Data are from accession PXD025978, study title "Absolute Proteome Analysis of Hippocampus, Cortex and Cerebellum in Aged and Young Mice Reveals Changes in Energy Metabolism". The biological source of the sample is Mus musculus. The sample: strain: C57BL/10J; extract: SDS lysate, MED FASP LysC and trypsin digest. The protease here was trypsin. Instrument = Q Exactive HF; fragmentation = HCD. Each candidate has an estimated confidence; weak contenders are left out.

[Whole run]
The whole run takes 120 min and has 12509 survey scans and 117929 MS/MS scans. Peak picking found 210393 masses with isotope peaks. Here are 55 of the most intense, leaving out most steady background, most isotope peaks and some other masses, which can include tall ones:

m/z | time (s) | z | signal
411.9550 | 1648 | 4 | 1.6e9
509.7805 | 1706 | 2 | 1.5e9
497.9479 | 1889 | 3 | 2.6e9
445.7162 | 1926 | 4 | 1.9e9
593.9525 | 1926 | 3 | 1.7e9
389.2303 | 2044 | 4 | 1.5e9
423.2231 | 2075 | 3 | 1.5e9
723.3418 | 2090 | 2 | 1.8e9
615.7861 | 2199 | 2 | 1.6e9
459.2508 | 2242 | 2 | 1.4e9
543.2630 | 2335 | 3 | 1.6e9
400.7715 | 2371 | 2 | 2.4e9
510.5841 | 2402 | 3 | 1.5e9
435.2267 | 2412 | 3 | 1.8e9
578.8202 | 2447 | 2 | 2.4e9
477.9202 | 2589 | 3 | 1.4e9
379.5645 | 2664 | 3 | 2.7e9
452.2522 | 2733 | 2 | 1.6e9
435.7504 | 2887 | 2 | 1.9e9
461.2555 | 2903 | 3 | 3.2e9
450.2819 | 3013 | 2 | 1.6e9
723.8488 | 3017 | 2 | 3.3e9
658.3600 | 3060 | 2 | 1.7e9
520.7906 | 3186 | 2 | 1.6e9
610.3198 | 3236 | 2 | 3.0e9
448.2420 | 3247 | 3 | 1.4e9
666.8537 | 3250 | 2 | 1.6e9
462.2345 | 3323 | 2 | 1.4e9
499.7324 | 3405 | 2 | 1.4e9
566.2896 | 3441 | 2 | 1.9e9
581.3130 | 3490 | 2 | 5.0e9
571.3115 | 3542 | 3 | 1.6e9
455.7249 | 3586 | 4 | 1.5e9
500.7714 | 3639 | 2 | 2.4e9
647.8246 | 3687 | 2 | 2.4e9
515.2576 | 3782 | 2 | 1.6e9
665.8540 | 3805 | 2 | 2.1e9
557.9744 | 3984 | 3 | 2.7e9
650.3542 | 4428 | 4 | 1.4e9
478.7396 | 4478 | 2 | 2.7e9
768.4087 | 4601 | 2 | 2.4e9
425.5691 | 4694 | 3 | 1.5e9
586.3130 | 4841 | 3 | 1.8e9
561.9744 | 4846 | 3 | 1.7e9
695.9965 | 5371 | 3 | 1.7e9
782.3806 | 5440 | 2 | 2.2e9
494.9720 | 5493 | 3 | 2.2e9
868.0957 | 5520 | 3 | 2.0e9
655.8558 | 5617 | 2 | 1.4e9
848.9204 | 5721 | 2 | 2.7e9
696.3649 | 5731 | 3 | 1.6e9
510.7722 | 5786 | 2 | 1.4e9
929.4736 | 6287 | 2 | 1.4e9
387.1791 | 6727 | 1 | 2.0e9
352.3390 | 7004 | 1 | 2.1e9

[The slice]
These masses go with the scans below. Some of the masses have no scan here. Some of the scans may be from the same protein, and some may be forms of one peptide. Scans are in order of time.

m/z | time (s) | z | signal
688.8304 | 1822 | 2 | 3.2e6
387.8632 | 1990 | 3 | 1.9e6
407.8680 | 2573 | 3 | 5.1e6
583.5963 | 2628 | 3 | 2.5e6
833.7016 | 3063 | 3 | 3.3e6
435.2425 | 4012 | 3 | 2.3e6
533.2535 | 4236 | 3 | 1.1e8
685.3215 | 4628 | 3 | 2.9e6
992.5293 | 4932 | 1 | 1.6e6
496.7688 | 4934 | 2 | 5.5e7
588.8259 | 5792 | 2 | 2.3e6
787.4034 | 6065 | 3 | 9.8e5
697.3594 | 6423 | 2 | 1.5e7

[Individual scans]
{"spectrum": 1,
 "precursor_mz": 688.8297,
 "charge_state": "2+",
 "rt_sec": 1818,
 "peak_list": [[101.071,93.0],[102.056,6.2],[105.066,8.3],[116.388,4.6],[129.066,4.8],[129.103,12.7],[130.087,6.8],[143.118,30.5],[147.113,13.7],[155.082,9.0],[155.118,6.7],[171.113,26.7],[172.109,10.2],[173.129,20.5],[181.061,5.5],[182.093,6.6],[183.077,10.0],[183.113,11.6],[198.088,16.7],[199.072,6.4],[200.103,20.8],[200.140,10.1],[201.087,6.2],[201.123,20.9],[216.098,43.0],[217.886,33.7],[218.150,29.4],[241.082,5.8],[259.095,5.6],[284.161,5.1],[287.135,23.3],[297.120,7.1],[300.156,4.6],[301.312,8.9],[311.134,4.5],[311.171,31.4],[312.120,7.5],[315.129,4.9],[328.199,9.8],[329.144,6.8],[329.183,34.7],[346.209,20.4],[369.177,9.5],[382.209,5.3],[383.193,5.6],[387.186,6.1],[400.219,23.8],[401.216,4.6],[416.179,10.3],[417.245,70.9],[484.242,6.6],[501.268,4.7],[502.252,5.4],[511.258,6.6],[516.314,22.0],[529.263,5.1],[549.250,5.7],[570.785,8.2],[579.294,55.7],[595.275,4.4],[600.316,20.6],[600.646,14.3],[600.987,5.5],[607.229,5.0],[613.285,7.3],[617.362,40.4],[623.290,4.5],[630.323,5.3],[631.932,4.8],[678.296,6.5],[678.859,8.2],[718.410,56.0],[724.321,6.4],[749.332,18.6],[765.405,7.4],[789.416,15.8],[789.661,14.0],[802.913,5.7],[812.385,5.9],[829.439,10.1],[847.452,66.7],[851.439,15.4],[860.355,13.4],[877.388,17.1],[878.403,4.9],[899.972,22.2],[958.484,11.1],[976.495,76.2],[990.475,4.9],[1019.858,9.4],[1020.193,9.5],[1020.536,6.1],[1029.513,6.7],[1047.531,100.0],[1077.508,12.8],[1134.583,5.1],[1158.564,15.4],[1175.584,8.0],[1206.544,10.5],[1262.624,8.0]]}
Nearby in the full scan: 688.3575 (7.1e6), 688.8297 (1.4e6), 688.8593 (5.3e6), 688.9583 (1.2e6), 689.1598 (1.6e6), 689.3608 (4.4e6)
Proposed peptide: AVESIQAEDESAK
Conf.: 0.98
Source protein: E3 ubiquitin-protein transferase MAEA (Maea, Q4VC33)
Fragment assignments: 147.113 y1, 218.150 y2, 549.250 y5, 678.296 y6, 749.332 y7, 877.388 y8, 990.475 y9, 1077.508 y10, 1206.544 y11, 171.113 b2, 300.156 b3, 387.186 b4, 129.103 y1-H2O, 130.087 y1-NH3, 200.140 y2-H2O, 201.123 y2-NH3, 860.355 y8-NH3, 369.177 b4-H2O, 143.118 a2, 101.071 immonium Q, 102.056 immonium E
Probable second peptide in the scan: LSQAEETTVAQAK (2+, m/z 688.36): 329.183 b3, 346.209 y3, 400.219 b4, 417.245 y4, 516.314 y5, 529.263 b5, 617.362 y6, 718.410 y7, 847.452 y8, 976.495 y9, 1047.531 y10, 1158.564 b11, 1175.584 y11, 1262.624 y12

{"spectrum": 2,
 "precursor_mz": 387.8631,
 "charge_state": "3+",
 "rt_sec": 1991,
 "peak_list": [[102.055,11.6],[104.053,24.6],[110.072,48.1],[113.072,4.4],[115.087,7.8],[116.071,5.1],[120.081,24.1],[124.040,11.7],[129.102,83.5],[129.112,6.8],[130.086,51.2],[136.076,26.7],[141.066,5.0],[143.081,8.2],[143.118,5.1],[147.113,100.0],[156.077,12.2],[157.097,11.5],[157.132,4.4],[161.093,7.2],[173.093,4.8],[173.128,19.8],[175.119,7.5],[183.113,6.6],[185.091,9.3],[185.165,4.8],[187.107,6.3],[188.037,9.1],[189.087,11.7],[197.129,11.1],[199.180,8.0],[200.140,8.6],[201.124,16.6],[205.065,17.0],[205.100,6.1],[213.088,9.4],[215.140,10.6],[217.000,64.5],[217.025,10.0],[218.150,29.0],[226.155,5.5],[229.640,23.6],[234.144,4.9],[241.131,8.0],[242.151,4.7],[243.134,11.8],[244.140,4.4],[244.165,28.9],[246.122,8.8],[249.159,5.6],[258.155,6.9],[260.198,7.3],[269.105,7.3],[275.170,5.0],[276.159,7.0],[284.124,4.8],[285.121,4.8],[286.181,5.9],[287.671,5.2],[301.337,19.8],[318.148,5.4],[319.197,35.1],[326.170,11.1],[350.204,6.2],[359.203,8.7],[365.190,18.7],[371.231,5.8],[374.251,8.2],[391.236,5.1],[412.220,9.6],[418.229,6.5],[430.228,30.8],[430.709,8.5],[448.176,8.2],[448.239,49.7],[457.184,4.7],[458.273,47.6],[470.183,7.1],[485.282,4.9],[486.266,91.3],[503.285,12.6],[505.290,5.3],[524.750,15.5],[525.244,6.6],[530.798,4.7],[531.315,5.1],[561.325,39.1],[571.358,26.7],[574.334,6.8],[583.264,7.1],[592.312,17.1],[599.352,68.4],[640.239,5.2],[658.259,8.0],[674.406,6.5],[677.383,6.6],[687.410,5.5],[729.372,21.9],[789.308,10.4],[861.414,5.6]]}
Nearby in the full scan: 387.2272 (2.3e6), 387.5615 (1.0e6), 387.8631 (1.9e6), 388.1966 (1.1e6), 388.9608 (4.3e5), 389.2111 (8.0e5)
Proposed peptide: LSTMHSNMLK
Conf.: 0.99
Source protein: Protein diaphanous homolog 2 (Diaph2, O70566)
Fragment assignments: 147.113 y1, 260.198 y2, 391.236 y3, 592.312 y5, 729.372 y6, 365.190 y6++, 430.709 y7++, 524.750 y9++, 201.124 b2, 129.102 y1-H2O, 130.086 y1-NH3, 183.113 b2-H2O, 173.128 a2, 457.184 int. STMH, 470.183 int. MHSN, 104.053 immonium M, 110.072 immonium H

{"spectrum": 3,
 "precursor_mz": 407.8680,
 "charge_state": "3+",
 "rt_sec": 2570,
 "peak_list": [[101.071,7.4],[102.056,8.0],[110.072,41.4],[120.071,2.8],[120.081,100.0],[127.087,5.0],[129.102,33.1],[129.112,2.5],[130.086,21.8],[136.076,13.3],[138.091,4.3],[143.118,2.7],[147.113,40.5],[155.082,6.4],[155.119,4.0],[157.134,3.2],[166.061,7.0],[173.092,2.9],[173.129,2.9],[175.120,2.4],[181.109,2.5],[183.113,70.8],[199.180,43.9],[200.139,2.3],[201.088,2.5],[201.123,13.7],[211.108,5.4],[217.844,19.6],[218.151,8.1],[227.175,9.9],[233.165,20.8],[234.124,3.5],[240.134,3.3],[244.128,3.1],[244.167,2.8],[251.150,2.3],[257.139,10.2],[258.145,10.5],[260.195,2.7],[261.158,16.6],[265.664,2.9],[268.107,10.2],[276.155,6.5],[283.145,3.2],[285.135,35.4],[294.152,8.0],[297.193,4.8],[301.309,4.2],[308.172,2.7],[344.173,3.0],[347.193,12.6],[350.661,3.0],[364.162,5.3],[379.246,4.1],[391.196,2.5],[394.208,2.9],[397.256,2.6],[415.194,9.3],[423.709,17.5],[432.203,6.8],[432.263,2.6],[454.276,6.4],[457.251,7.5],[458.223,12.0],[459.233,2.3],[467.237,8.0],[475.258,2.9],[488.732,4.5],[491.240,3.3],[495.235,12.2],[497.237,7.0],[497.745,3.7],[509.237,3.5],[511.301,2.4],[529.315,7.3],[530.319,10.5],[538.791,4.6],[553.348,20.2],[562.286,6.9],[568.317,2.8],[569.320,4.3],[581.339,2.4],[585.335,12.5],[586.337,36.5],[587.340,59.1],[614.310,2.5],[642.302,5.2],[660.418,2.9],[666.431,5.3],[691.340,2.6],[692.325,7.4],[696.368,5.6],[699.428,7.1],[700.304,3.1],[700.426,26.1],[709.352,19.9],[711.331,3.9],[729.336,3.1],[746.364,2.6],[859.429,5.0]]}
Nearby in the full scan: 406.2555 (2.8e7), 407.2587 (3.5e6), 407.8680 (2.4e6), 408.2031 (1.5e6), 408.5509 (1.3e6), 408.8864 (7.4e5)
Proposed peptide: EVFHFSQAEK
Conf.: 0.99
Source protein: E3 ubiquitin-protein transferase MAEA (Maea, Q4VC33)
Fragment assignments: 147.113 y1, 276.155 y2, 347.193 y3, 562.286 y5, 709.352 y6, 423.709 y7++, 129.102 y1-H2O, 130.086 y1-NH3, 258.145 y2-H2O, 458.223 y4-NH3, 691.340 y6-H2O, 692.325 y6-NH3, 415.194 y7-NH3++, 488.732 y8-NH3++, 211.108 b2-H2O, 495.235 b4-H2O, 642.302 b5-H2O, 729.336 b6-H2O, 102.056 a1, 201.123 a2, 432.203 int. FHF, 101.071 immonium Q, 110.072 immonium H, 120.081 immonium F
Probable second peptide in the scan: FLVGHLK (2+, m/z 407.25): 260.195 y2, 261.158 b2, 397.256 y3, 454.276 y4, 553.348 y5, 666.431 y6

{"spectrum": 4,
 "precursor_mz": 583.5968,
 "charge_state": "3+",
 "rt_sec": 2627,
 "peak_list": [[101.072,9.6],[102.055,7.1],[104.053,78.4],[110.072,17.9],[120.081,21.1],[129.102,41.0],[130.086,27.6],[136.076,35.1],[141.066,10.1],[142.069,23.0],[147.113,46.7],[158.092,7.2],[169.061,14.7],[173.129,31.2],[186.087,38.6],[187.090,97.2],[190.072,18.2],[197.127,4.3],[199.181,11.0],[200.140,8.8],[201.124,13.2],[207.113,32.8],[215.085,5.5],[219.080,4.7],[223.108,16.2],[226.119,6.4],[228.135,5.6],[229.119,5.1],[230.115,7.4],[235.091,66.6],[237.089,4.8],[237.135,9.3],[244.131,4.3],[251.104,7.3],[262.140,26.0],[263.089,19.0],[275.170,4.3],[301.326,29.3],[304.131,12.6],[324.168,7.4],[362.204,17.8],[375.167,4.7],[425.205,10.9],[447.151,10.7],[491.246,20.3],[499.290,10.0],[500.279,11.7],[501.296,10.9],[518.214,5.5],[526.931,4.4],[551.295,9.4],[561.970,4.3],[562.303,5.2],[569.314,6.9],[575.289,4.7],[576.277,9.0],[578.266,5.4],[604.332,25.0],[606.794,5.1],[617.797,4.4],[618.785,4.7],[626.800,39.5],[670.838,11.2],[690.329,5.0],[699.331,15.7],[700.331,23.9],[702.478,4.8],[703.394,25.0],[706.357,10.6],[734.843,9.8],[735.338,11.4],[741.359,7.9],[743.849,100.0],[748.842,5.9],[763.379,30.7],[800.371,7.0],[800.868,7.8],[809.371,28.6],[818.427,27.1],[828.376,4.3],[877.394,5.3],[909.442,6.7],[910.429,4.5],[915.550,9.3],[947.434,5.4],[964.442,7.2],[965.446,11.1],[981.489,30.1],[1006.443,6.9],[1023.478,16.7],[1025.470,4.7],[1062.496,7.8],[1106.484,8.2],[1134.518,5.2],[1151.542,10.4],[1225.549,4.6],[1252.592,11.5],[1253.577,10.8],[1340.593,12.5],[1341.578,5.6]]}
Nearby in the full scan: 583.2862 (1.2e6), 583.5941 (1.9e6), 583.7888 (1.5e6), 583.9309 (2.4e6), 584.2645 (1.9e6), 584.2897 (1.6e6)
Proposed peptide: MMSFTQNAREQYDK
Conf.: 0.99
Source protein: Protein diaphanous homolog 2 (Diaph2, O70566)
Fragment assignments: 147.113 y1, 262.140 y2, 425.205 y3, 909.442 y7, 1023.478 y8, 1151.542 y9, 576.277 y9++, 1252.592 y10, 626.800 y10++, 700.331 y11++, 743.849 y12++, 809.371 y13++, 263.089 b2, 129.102 y1-H2O, 130.086 y1-NH3, 244.131 y2-H2O, 1134.518 y9-NH3, 617.797 y10-H2O++, 734.843 y12-H2O++, 735.338 y12-NH3++, 800.371 y13-H2O++, 235.091 a2, 101.072 immonium Q, 102.055 immonium E, 104.053 immonium M, 120.081 immonium F, 136.076 immonium Y, 800.868 y13-H2O++ 13C

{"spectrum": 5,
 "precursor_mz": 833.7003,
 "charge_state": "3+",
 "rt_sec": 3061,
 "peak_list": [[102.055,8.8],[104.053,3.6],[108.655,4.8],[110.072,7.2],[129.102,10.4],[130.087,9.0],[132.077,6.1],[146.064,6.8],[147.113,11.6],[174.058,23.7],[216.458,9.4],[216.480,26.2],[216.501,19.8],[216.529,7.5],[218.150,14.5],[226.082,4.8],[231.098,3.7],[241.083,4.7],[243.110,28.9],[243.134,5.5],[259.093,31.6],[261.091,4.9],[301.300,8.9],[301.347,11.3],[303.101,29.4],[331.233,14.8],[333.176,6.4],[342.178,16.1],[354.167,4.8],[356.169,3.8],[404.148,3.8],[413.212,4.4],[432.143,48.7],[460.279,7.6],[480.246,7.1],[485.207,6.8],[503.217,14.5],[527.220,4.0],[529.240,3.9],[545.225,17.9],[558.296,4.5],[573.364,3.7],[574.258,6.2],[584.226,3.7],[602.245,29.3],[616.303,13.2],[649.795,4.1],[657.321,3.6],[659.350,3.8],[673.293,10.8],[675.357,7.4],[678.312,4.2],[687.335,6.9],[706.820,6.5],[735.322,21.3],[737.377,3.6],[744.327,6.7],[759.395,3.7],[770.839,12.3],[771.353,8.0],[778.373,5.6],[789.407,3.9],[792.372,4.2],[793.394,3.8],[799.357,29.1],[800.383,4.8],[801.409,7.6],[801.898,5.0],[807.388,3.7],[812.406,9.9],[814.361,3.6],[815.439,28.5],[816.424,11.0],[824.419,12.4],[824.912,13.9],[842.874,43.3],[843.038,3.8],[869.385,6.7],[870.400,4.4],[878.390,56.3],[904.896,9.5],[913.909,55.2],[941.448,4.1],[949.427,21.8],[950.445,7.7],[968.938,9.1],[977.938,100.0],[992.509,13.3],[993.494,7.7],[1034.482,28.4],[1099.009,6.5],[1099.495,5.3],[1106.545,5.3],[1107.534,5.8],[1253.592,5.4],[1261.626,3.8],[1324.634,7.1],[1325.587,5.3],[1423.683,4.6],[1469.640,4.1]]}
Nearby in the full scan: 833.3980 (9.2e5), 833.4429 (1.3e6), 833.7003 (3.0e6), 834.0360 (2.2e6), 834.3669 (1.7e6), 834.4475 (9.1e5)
Proposed peptide: [Acetyl]-MEELGAAASGAGGGGGGGEEHGGGRSNK
Conf.: 0.99
Source protein: Protein diaphanous homolog 2 (Diaph2, O70566)
Fragment assignments: 147.113 y1, 675.357 y7, 812.406 y8, 941.448 y9, 649.795 y14++, 678.312 y15++, 706.820 y16++, 1469.640 y17, 735.322 y17++, 770.839 y18++, 799.357 y19++, 842.874 y20++, 878.390 y21++, 913.909 y22++, 949.427 y23++, 977.938 y24++, 1034.482 y25++, 1099.009 y26++, 174.058 b1, 303.101 b2, 432.143 b3, 545.225 b4, 602.245 b5, 673.293 b6, 744.327 b7, 129.102 y1-H2O, 130.087 y1-NH3, 869.385 y21-H2O++, 904.896 y22-H2O++, 968.938 y24-H2O++, 527.220 b4-H2O, 146.064 a1, 404.148 a3, 574.258 a5, 231.098 int. EE-CO, 241.083 int. EE-H2O, 243.110 int. GAGG, 243.134 int. EL, 259.093 int. EE, 102.055 immonium E, 104.053 immonium M, 110.072 immonium H

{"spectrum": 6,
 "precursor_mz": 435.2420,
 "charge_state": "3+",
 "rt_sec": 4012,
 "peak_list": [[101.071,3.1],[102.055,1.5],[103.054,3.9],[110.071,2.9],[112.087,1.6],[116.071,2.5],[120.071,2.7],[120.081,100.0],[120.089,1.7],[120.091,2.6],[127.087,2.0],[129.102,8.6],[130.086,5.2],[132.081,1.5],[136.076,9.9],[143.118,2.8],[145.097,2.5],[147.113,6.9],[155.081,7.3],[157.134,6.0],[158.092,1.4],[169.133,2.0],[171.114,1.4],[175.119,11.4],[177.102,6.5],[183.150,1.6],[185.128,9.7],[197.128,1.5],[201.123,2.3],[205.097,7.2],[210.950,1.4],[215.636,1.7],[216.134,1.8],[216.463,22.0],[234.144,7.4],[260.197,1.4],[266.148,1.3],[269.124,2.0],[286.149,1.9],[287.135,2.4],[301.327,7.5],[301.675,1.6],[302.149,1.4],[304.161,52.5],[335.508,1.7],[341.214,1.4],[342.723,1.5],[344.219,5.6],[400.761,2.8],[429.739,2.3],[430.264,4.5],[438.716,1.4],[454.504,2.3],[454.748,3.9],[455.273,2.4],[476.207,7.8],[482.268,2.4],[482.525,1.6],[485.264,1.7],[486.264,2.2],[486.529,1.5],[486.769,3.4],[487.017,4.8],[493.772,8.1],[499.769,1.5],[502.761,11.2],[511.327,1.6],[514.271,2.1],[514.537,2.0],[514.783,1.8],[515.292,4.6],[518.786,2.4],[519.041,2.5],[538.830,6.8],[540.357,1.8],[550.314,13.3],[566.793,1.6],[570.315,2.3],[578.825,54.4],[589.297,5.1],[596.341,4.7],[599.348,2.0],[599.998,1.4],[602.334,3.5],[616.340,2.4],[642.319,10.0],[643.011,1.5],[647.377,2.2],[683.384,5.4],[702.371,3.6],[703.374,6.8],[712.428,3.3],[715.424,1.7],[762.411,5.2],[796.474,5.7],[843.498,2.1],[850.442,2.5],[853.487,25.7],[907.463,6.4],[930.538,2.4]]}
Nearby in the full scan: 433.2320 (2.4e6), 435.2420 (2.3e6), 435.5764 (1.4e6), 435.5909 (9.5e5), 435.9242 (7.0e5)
Proposed peptide: FGLQRILGDER
Conf.: 0.99
Source protein: Protein diaphanous homolog 2 (Diaph2, O70566)
Fragment assignments: 175.119 y1, 304.161 y2, 476.207 y4, 589.297 y5, 702.371 y6, 429.739 y7++, 493.772 y8++, 550.314 y9++, 578.825 y10++, 205.097 b2, 602.334 b5, 301.675 b5++, 715.424 b6, 158.092 y1-NH3, 286.149 y2-H2O, 287.135 y2-NH3, 485.264 y8-NH3++, 570.315 y10-NH3++, 177.102 a2, 143.118 int. GL-CO, 171.114 int. GL, 455.273 int. GLQR, 101.071 immonium Q, 102.055 immonium E, 112.087 immonium R-NH3, 120.081 immonium F
Probable second peptide in the scan: LALPGFSTPRDK (3+, m/z 434.58): 147.113 y1, 185.128 b2, 515.292 y4, 616.340 y5, 703.374 y6, 850.442 y7, 907.463 y8

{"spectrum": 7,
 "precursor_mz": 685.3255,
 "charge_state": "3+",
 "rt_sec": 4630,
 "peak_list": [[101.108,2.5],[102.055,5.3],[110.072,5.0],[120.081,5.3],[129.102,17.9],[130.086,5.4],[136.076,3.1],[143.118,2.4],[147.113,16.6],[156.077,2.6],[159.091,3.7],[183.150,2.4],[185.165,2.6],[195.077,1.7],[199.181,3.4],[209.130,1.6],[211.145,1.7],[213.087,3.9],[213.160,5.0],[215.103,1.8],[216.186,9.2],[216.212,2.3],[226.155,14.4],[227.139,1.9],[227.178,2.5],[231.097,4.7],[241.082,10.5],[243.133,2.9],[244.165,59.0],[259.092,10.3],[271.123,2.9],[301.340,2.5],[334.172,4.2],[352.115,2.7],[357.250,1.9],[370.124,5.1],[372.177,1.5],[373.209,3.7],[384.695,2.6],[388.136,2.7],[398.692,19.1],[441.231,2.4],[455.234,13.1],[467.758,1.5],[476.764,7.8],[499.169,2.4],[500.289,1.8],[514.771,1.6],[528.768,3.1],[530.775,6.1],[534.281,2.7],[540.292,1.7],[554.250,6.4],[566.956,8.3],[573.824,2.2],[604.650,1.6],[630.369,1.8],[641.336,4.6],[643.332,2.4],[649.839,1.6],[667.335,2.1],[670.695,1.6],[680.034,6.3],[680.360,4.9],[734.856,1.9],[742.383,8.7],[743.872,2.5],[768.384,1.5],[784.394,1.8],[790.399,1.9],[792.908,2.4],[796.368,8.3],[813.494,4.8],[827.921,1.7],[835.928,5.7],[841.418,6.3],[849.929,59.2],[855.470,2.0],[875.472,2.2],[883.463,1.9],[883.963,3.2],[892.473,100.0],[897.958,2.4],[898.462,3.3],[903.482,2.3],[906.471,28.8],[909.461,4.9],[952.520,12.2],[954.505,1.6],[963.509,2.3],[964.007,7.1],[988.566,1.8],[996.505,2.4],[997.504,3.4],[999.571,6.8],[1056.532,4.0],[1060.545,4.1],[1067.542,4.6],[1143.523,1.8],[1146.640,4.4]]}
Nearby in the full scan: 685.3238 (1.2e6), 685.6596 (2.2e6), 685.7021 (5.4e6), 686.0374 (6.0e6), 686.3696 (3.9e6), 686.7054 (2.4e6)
Proposed peptide: no peptide assigned
Seems to contain ions of: MREHLELFWSRVNIPK (3+, m/z 685.70): 147.113 y1, 244.165 y2, 357.250 y3, 554.250 b4, 667.335 b5, 813.494 y7, 909.461 b7, 999.571 y8, 1056.532 b8, 1146.640 y9

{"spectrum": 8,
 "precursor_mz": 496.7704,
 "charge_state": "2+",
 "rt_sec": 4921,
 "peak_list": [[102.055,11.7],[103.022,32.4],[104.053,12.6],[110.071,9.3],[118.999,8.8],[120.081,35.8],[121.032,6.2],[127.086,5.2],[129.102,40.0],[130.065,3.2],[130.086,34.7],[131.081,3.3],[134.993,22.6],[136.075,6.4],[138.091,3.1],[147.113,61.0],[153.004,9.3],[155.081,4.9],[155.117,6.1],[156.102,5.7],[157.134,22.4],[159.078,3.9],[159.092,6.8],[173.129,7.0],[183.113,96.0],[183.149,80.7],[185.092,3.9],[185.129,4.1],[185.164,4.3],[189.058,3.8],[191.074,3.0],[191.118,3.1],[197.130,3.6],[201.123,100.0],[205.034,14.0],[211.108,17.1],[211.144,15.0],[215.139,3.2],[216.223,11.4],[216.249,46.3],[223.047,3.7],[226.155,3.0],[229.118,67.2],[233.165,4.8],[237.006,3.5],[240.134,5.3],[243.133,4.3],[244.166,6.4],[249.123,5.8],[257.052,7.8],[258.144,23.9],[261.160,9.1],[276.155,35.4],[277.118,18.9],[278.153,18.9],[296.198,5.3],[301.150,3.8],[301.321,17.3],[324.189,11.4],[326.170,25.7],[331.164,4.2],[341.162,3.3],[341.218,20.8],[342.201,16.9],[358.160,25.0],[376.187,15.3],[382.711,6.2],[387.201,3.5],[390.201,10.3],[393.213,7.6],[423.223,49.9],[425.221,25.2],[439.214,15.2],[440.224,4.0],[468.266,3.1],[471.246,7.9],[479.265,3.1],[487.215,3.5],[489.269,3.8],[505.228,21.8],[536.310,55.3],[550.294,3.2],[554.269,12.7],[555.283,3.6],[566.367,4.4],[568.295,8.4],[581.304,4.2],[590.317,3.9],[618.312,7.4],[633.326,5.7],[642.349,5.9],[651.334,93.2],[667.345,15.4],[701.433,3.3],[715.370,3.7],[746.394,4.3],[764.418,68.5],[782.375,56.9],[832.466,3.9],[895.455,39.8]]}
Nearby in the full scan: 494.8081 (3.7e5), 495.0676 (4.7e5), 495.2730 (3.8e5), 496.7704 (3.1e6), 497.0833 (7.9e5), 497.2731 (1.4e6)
Proposed peptide: EVLDLFEK
Conf.: 0.90
Source protein: Protein diaphanous homolog 2 (Diaph2, O70566)
Fragment assignments: 147.113 y1, 276.155 y2, 423.223 y3, 536.310 y4, 651.334 y5, 326.170 y5++, 764.418 y6, 382.711 y6++, 229.118 b2, 342.201 b3, 129.102 y1-H2O, 130.086 y1-NH3, 258.144 y2-H2O, 633.326 y5-H2O, 211.108 b2-H2O, 324.189 b3-H2O, 439.214 b4-H2O, 102.055 a1, 201.123 a2, 233.165 int. LF-CO, 249.123 int. FE-CO, 261.160 int. LF, 277.118 int. FE, 376.187 int. DLF, 390.201 int. LFE, 489.269 int. LDLF, 505.228 int. DLFE, 120.081 immonium F

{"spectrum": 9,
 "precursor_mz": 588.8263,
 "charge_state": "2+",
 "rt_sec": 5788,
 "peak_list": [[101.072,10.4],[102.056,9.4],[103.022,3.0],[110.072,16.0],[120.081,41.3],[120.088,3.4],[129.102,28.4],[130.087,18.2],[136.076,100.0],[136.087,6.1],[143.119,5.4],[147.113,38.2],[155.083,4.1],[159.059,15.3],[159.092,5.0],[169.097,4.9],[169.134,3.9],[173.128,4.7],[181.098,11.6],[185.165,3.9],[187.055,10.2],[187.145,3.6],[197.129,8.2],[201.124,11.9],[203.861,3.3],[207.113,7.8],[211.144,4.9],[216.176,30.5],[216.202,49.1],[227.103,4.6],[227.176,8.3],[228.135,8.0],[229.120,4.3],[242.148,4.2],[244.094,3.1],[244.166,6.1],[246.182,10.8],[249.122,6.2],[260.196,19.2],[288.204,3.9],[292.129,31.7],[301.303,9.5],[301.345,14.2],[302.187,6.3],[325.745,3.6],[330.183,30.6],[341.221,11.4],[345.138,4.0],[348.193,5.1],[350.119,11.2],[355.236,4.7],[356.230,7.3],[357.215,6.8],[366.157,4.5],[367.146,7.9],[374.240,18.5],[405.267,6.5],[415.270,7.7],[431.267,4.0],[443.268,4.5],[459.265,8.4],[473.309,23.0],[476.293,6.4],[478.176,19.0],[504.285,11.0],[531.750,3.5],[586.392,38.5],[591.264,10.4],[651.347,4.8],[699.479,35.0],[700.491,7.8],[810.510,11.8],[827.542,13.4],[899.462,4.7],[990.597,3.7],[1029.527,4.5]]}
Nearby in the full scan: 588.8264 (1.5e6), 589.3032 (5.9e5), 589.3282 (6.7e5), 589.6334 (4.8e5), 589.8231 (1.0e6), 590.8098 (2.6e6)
Proposed peptide: no peptide assigned

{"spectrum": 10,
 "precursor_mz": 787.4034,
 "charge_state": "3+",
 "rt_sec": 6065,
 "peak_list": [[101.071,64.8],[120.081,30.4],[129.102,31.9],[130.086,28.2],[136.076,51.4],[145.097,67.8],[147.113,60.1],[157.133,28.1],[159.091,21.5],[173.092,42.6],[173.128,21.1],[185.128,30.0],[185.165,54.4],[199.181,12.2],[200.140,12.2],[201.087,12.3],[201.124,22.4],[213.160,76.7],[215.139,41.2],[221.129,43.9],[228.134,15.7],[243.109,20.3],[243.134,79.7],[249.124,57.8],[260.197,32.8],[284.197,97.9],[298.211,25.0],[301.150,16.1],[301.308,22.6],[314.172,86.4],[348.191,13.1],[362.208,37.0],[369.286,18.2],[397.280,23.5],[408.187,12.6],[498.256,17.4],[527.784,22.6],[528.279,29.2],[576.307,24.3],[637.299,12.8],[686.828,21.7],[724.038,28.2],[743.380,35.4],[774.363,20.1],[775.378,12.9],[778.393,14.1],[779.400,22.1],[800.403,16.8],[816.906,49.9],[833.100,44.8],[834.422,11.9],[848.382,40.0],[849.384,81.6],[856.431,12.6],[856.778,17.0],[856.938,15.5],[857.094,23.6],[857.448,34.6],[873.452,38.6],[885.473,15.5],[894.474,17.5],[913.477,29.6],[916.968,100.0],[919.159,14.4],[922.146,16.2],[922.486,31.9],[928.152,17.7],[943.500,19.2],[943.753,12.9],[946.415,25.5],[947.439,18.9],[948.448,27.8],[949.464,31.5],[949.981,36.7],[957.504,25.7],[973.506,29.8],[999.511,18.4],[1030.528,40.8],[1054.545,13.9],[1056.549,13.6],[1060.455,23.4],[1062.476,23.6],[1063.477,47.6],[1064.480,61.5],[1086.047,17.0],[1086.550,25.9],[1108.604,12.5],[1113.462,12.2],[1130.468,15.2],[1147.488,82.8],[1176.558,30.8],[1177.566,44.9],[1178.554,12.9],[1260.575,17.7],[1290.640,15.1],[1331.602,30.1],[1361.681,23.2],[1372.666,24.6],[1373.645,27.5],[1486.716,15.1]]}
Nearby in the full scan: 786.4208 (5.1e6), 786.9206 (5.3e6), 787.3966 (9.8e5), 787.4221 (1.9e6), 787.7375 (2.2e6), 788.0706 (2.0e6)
Proposed peptide: TAQNLSIFLGSYRMPYEEIK
Conf.: 0.99
Source protein: Protein diaphanous homolog 2 (Diaph2, O70566)
Fragment assignments: 147.113 y1, 260.197 y2, 778.393 y6, 1372.666 y11, 686.828 y11++, 743.380 y12++, 816.906 y13++, 873.452 y14++, 916.968 y15++, 973.506 y16++, 1030.528 y17++, 173.092 b2, 301.150 b3, 528.279 b5, 129.102 y1-H2O, 130.086 y1-NH3, 1086.047 y18-NH3++, 857.448 b8-H2O, 145.097 a2, 348.191 int. SIF, 101.071 immonium Q, 120.081 immonium F, 136.076 immonium Y, 1086.550 y18-NH3++ 13C
Probable second peptide in the scan: VLALLDVPDMTQEK (2+, m/z 786.42): 213.160 b2, 284.197 b3, 397.280 b4, 848.382 y7, 1062.476 y9

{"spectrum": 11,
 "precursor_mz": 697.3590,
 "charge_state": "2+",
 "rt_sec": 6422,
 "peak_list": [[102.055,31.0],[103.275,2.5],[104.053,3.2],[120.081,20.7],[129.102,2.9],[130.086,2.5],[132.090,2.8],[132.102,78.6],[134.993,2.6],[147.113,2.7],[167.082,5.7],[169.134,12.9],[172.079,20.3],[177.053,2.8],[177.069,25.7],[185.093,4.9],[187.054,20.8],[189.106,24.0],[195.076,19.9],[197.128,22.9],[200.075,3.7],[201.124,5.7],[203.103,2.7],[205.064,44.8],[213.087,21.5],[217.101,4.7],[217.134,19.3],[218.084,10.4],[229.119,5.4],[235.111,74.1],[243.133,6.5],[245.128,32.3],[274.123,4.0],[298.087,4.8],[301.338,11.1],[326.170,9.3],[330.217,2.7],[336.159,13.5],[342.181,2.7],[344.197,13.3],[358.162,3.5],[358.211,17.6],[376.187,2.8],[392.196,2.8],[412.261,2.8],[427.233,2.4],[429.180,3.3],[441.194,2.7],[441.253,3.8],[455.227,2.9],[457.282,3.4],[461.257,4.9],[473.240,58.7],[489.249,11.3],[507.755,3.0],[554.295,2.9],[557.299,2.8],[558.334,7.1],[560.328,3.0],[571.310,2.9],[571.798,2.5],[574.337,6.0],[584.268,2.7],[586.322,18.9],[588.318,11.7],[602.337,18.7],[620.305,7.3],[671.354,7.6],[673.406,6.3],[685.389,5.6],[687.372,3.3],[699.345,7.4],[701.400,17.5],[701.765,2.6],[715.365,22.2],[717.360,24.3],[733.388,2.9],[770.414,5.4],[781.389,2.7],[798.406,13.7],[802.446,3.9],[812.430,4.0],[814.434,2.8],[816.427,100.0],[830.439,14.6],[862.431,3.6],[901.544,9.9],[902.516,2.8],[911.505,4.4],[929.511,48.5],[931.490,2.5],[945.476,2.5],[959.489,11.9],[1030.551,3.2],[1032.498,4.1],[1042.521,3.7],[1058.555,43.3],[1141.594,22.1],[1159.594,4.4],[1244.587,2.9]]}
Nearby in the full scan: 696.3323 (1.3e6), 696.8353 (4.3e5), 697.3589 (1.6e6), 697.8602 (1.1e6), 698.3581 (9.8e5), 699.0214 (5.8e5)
Proposed peptide: VPFPFLDIETCI
Conf.: 0.99
Source protein: Isoform Glt-1B of Excitatory amino acid transporter 2 (Slc1a2, P43006-3)
Fragment assignments: 132.102 y1, 235.111 y2, 336.159 y3, 197.128 b2, 344.197 b3, 441.253 b4, 588.318 b5, 701.400 b6, 816.427 b7, 929.511 b8, 1058.555 b9, 1159.594 b10, 217.101 y2-H2O, 1032.498 y9-H2O, 911.505 b8-H2O, 1141.594 b10-H2O, 169.134 a2, 673.406 a6, 177.069 int. TC-CO, 187.054 int. TC-H2O, 201.124 int. LD-CO, 205.064 int. TC, 217.134 int. PF-CO, 229.119 int. LD, 243.133 int. IE, 245.128 int. PF, 342.181 int. PFP, 358.162 int. DIE, 358.211 int. PFL, 376.187 int. FLD, 392.196 int. FPF, 473.240 int. PFLD, 489.249 int. PFPF, 586.322 int. PFLDI, 602.337 int. PFPFL, 715.365 int. PFLDIE, 717.360 int. PFPFLD, 102.055 immonium E, 120.081 immonium F

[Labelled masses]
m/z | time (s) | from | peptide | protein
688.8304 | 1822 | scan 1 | AVESIQAEDESAK | Maea
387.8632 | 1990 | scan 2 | LSTMHSNMLK | Diaph2
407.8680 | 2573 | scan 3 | EVFHFSQAEK | Maea
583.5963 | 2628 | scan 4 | MMSFTQNAREQYDK | Diaph2
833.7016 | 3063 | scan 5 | [Acetyl]-MEELGAAASGAGGGGGGGEEHGGGRSNK | Diaph2
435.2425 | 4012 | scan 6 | FGLQRILGDER | Diaph2
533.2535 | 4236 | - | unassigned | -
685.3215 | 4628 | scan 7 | unassigned | -
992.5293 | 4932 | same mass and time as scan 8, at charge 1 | EVLDLFEK | Diaph2
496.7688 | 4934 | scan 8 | EVLDLFEK | Diaph2
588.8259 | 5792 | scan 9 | unassigned | -
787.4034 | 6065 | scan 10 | TAQNLSIFLGSYRMPYEEIK | Diaph2
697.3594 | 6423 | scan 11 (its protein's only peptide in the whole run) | VPFPFLDIETCI | Slc1a2 (rests on one peptide)

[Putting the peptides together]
- Scans 1 and 3: 2 peptides of E3 ubiquitin-protein transferase MAEA (Maea, Q4VC33). These scans cover residues 85-97 and 383-392 of its 396 residues.
- Scans 2, 4, 5, 6, 8 and 10: 6 peptides of Protein diaphanous homolog 2 (Diaph2, O70566). These scans cover residues 1-28, 97-104, 244-254, 710-729 and 944-967 of its 1098 residues.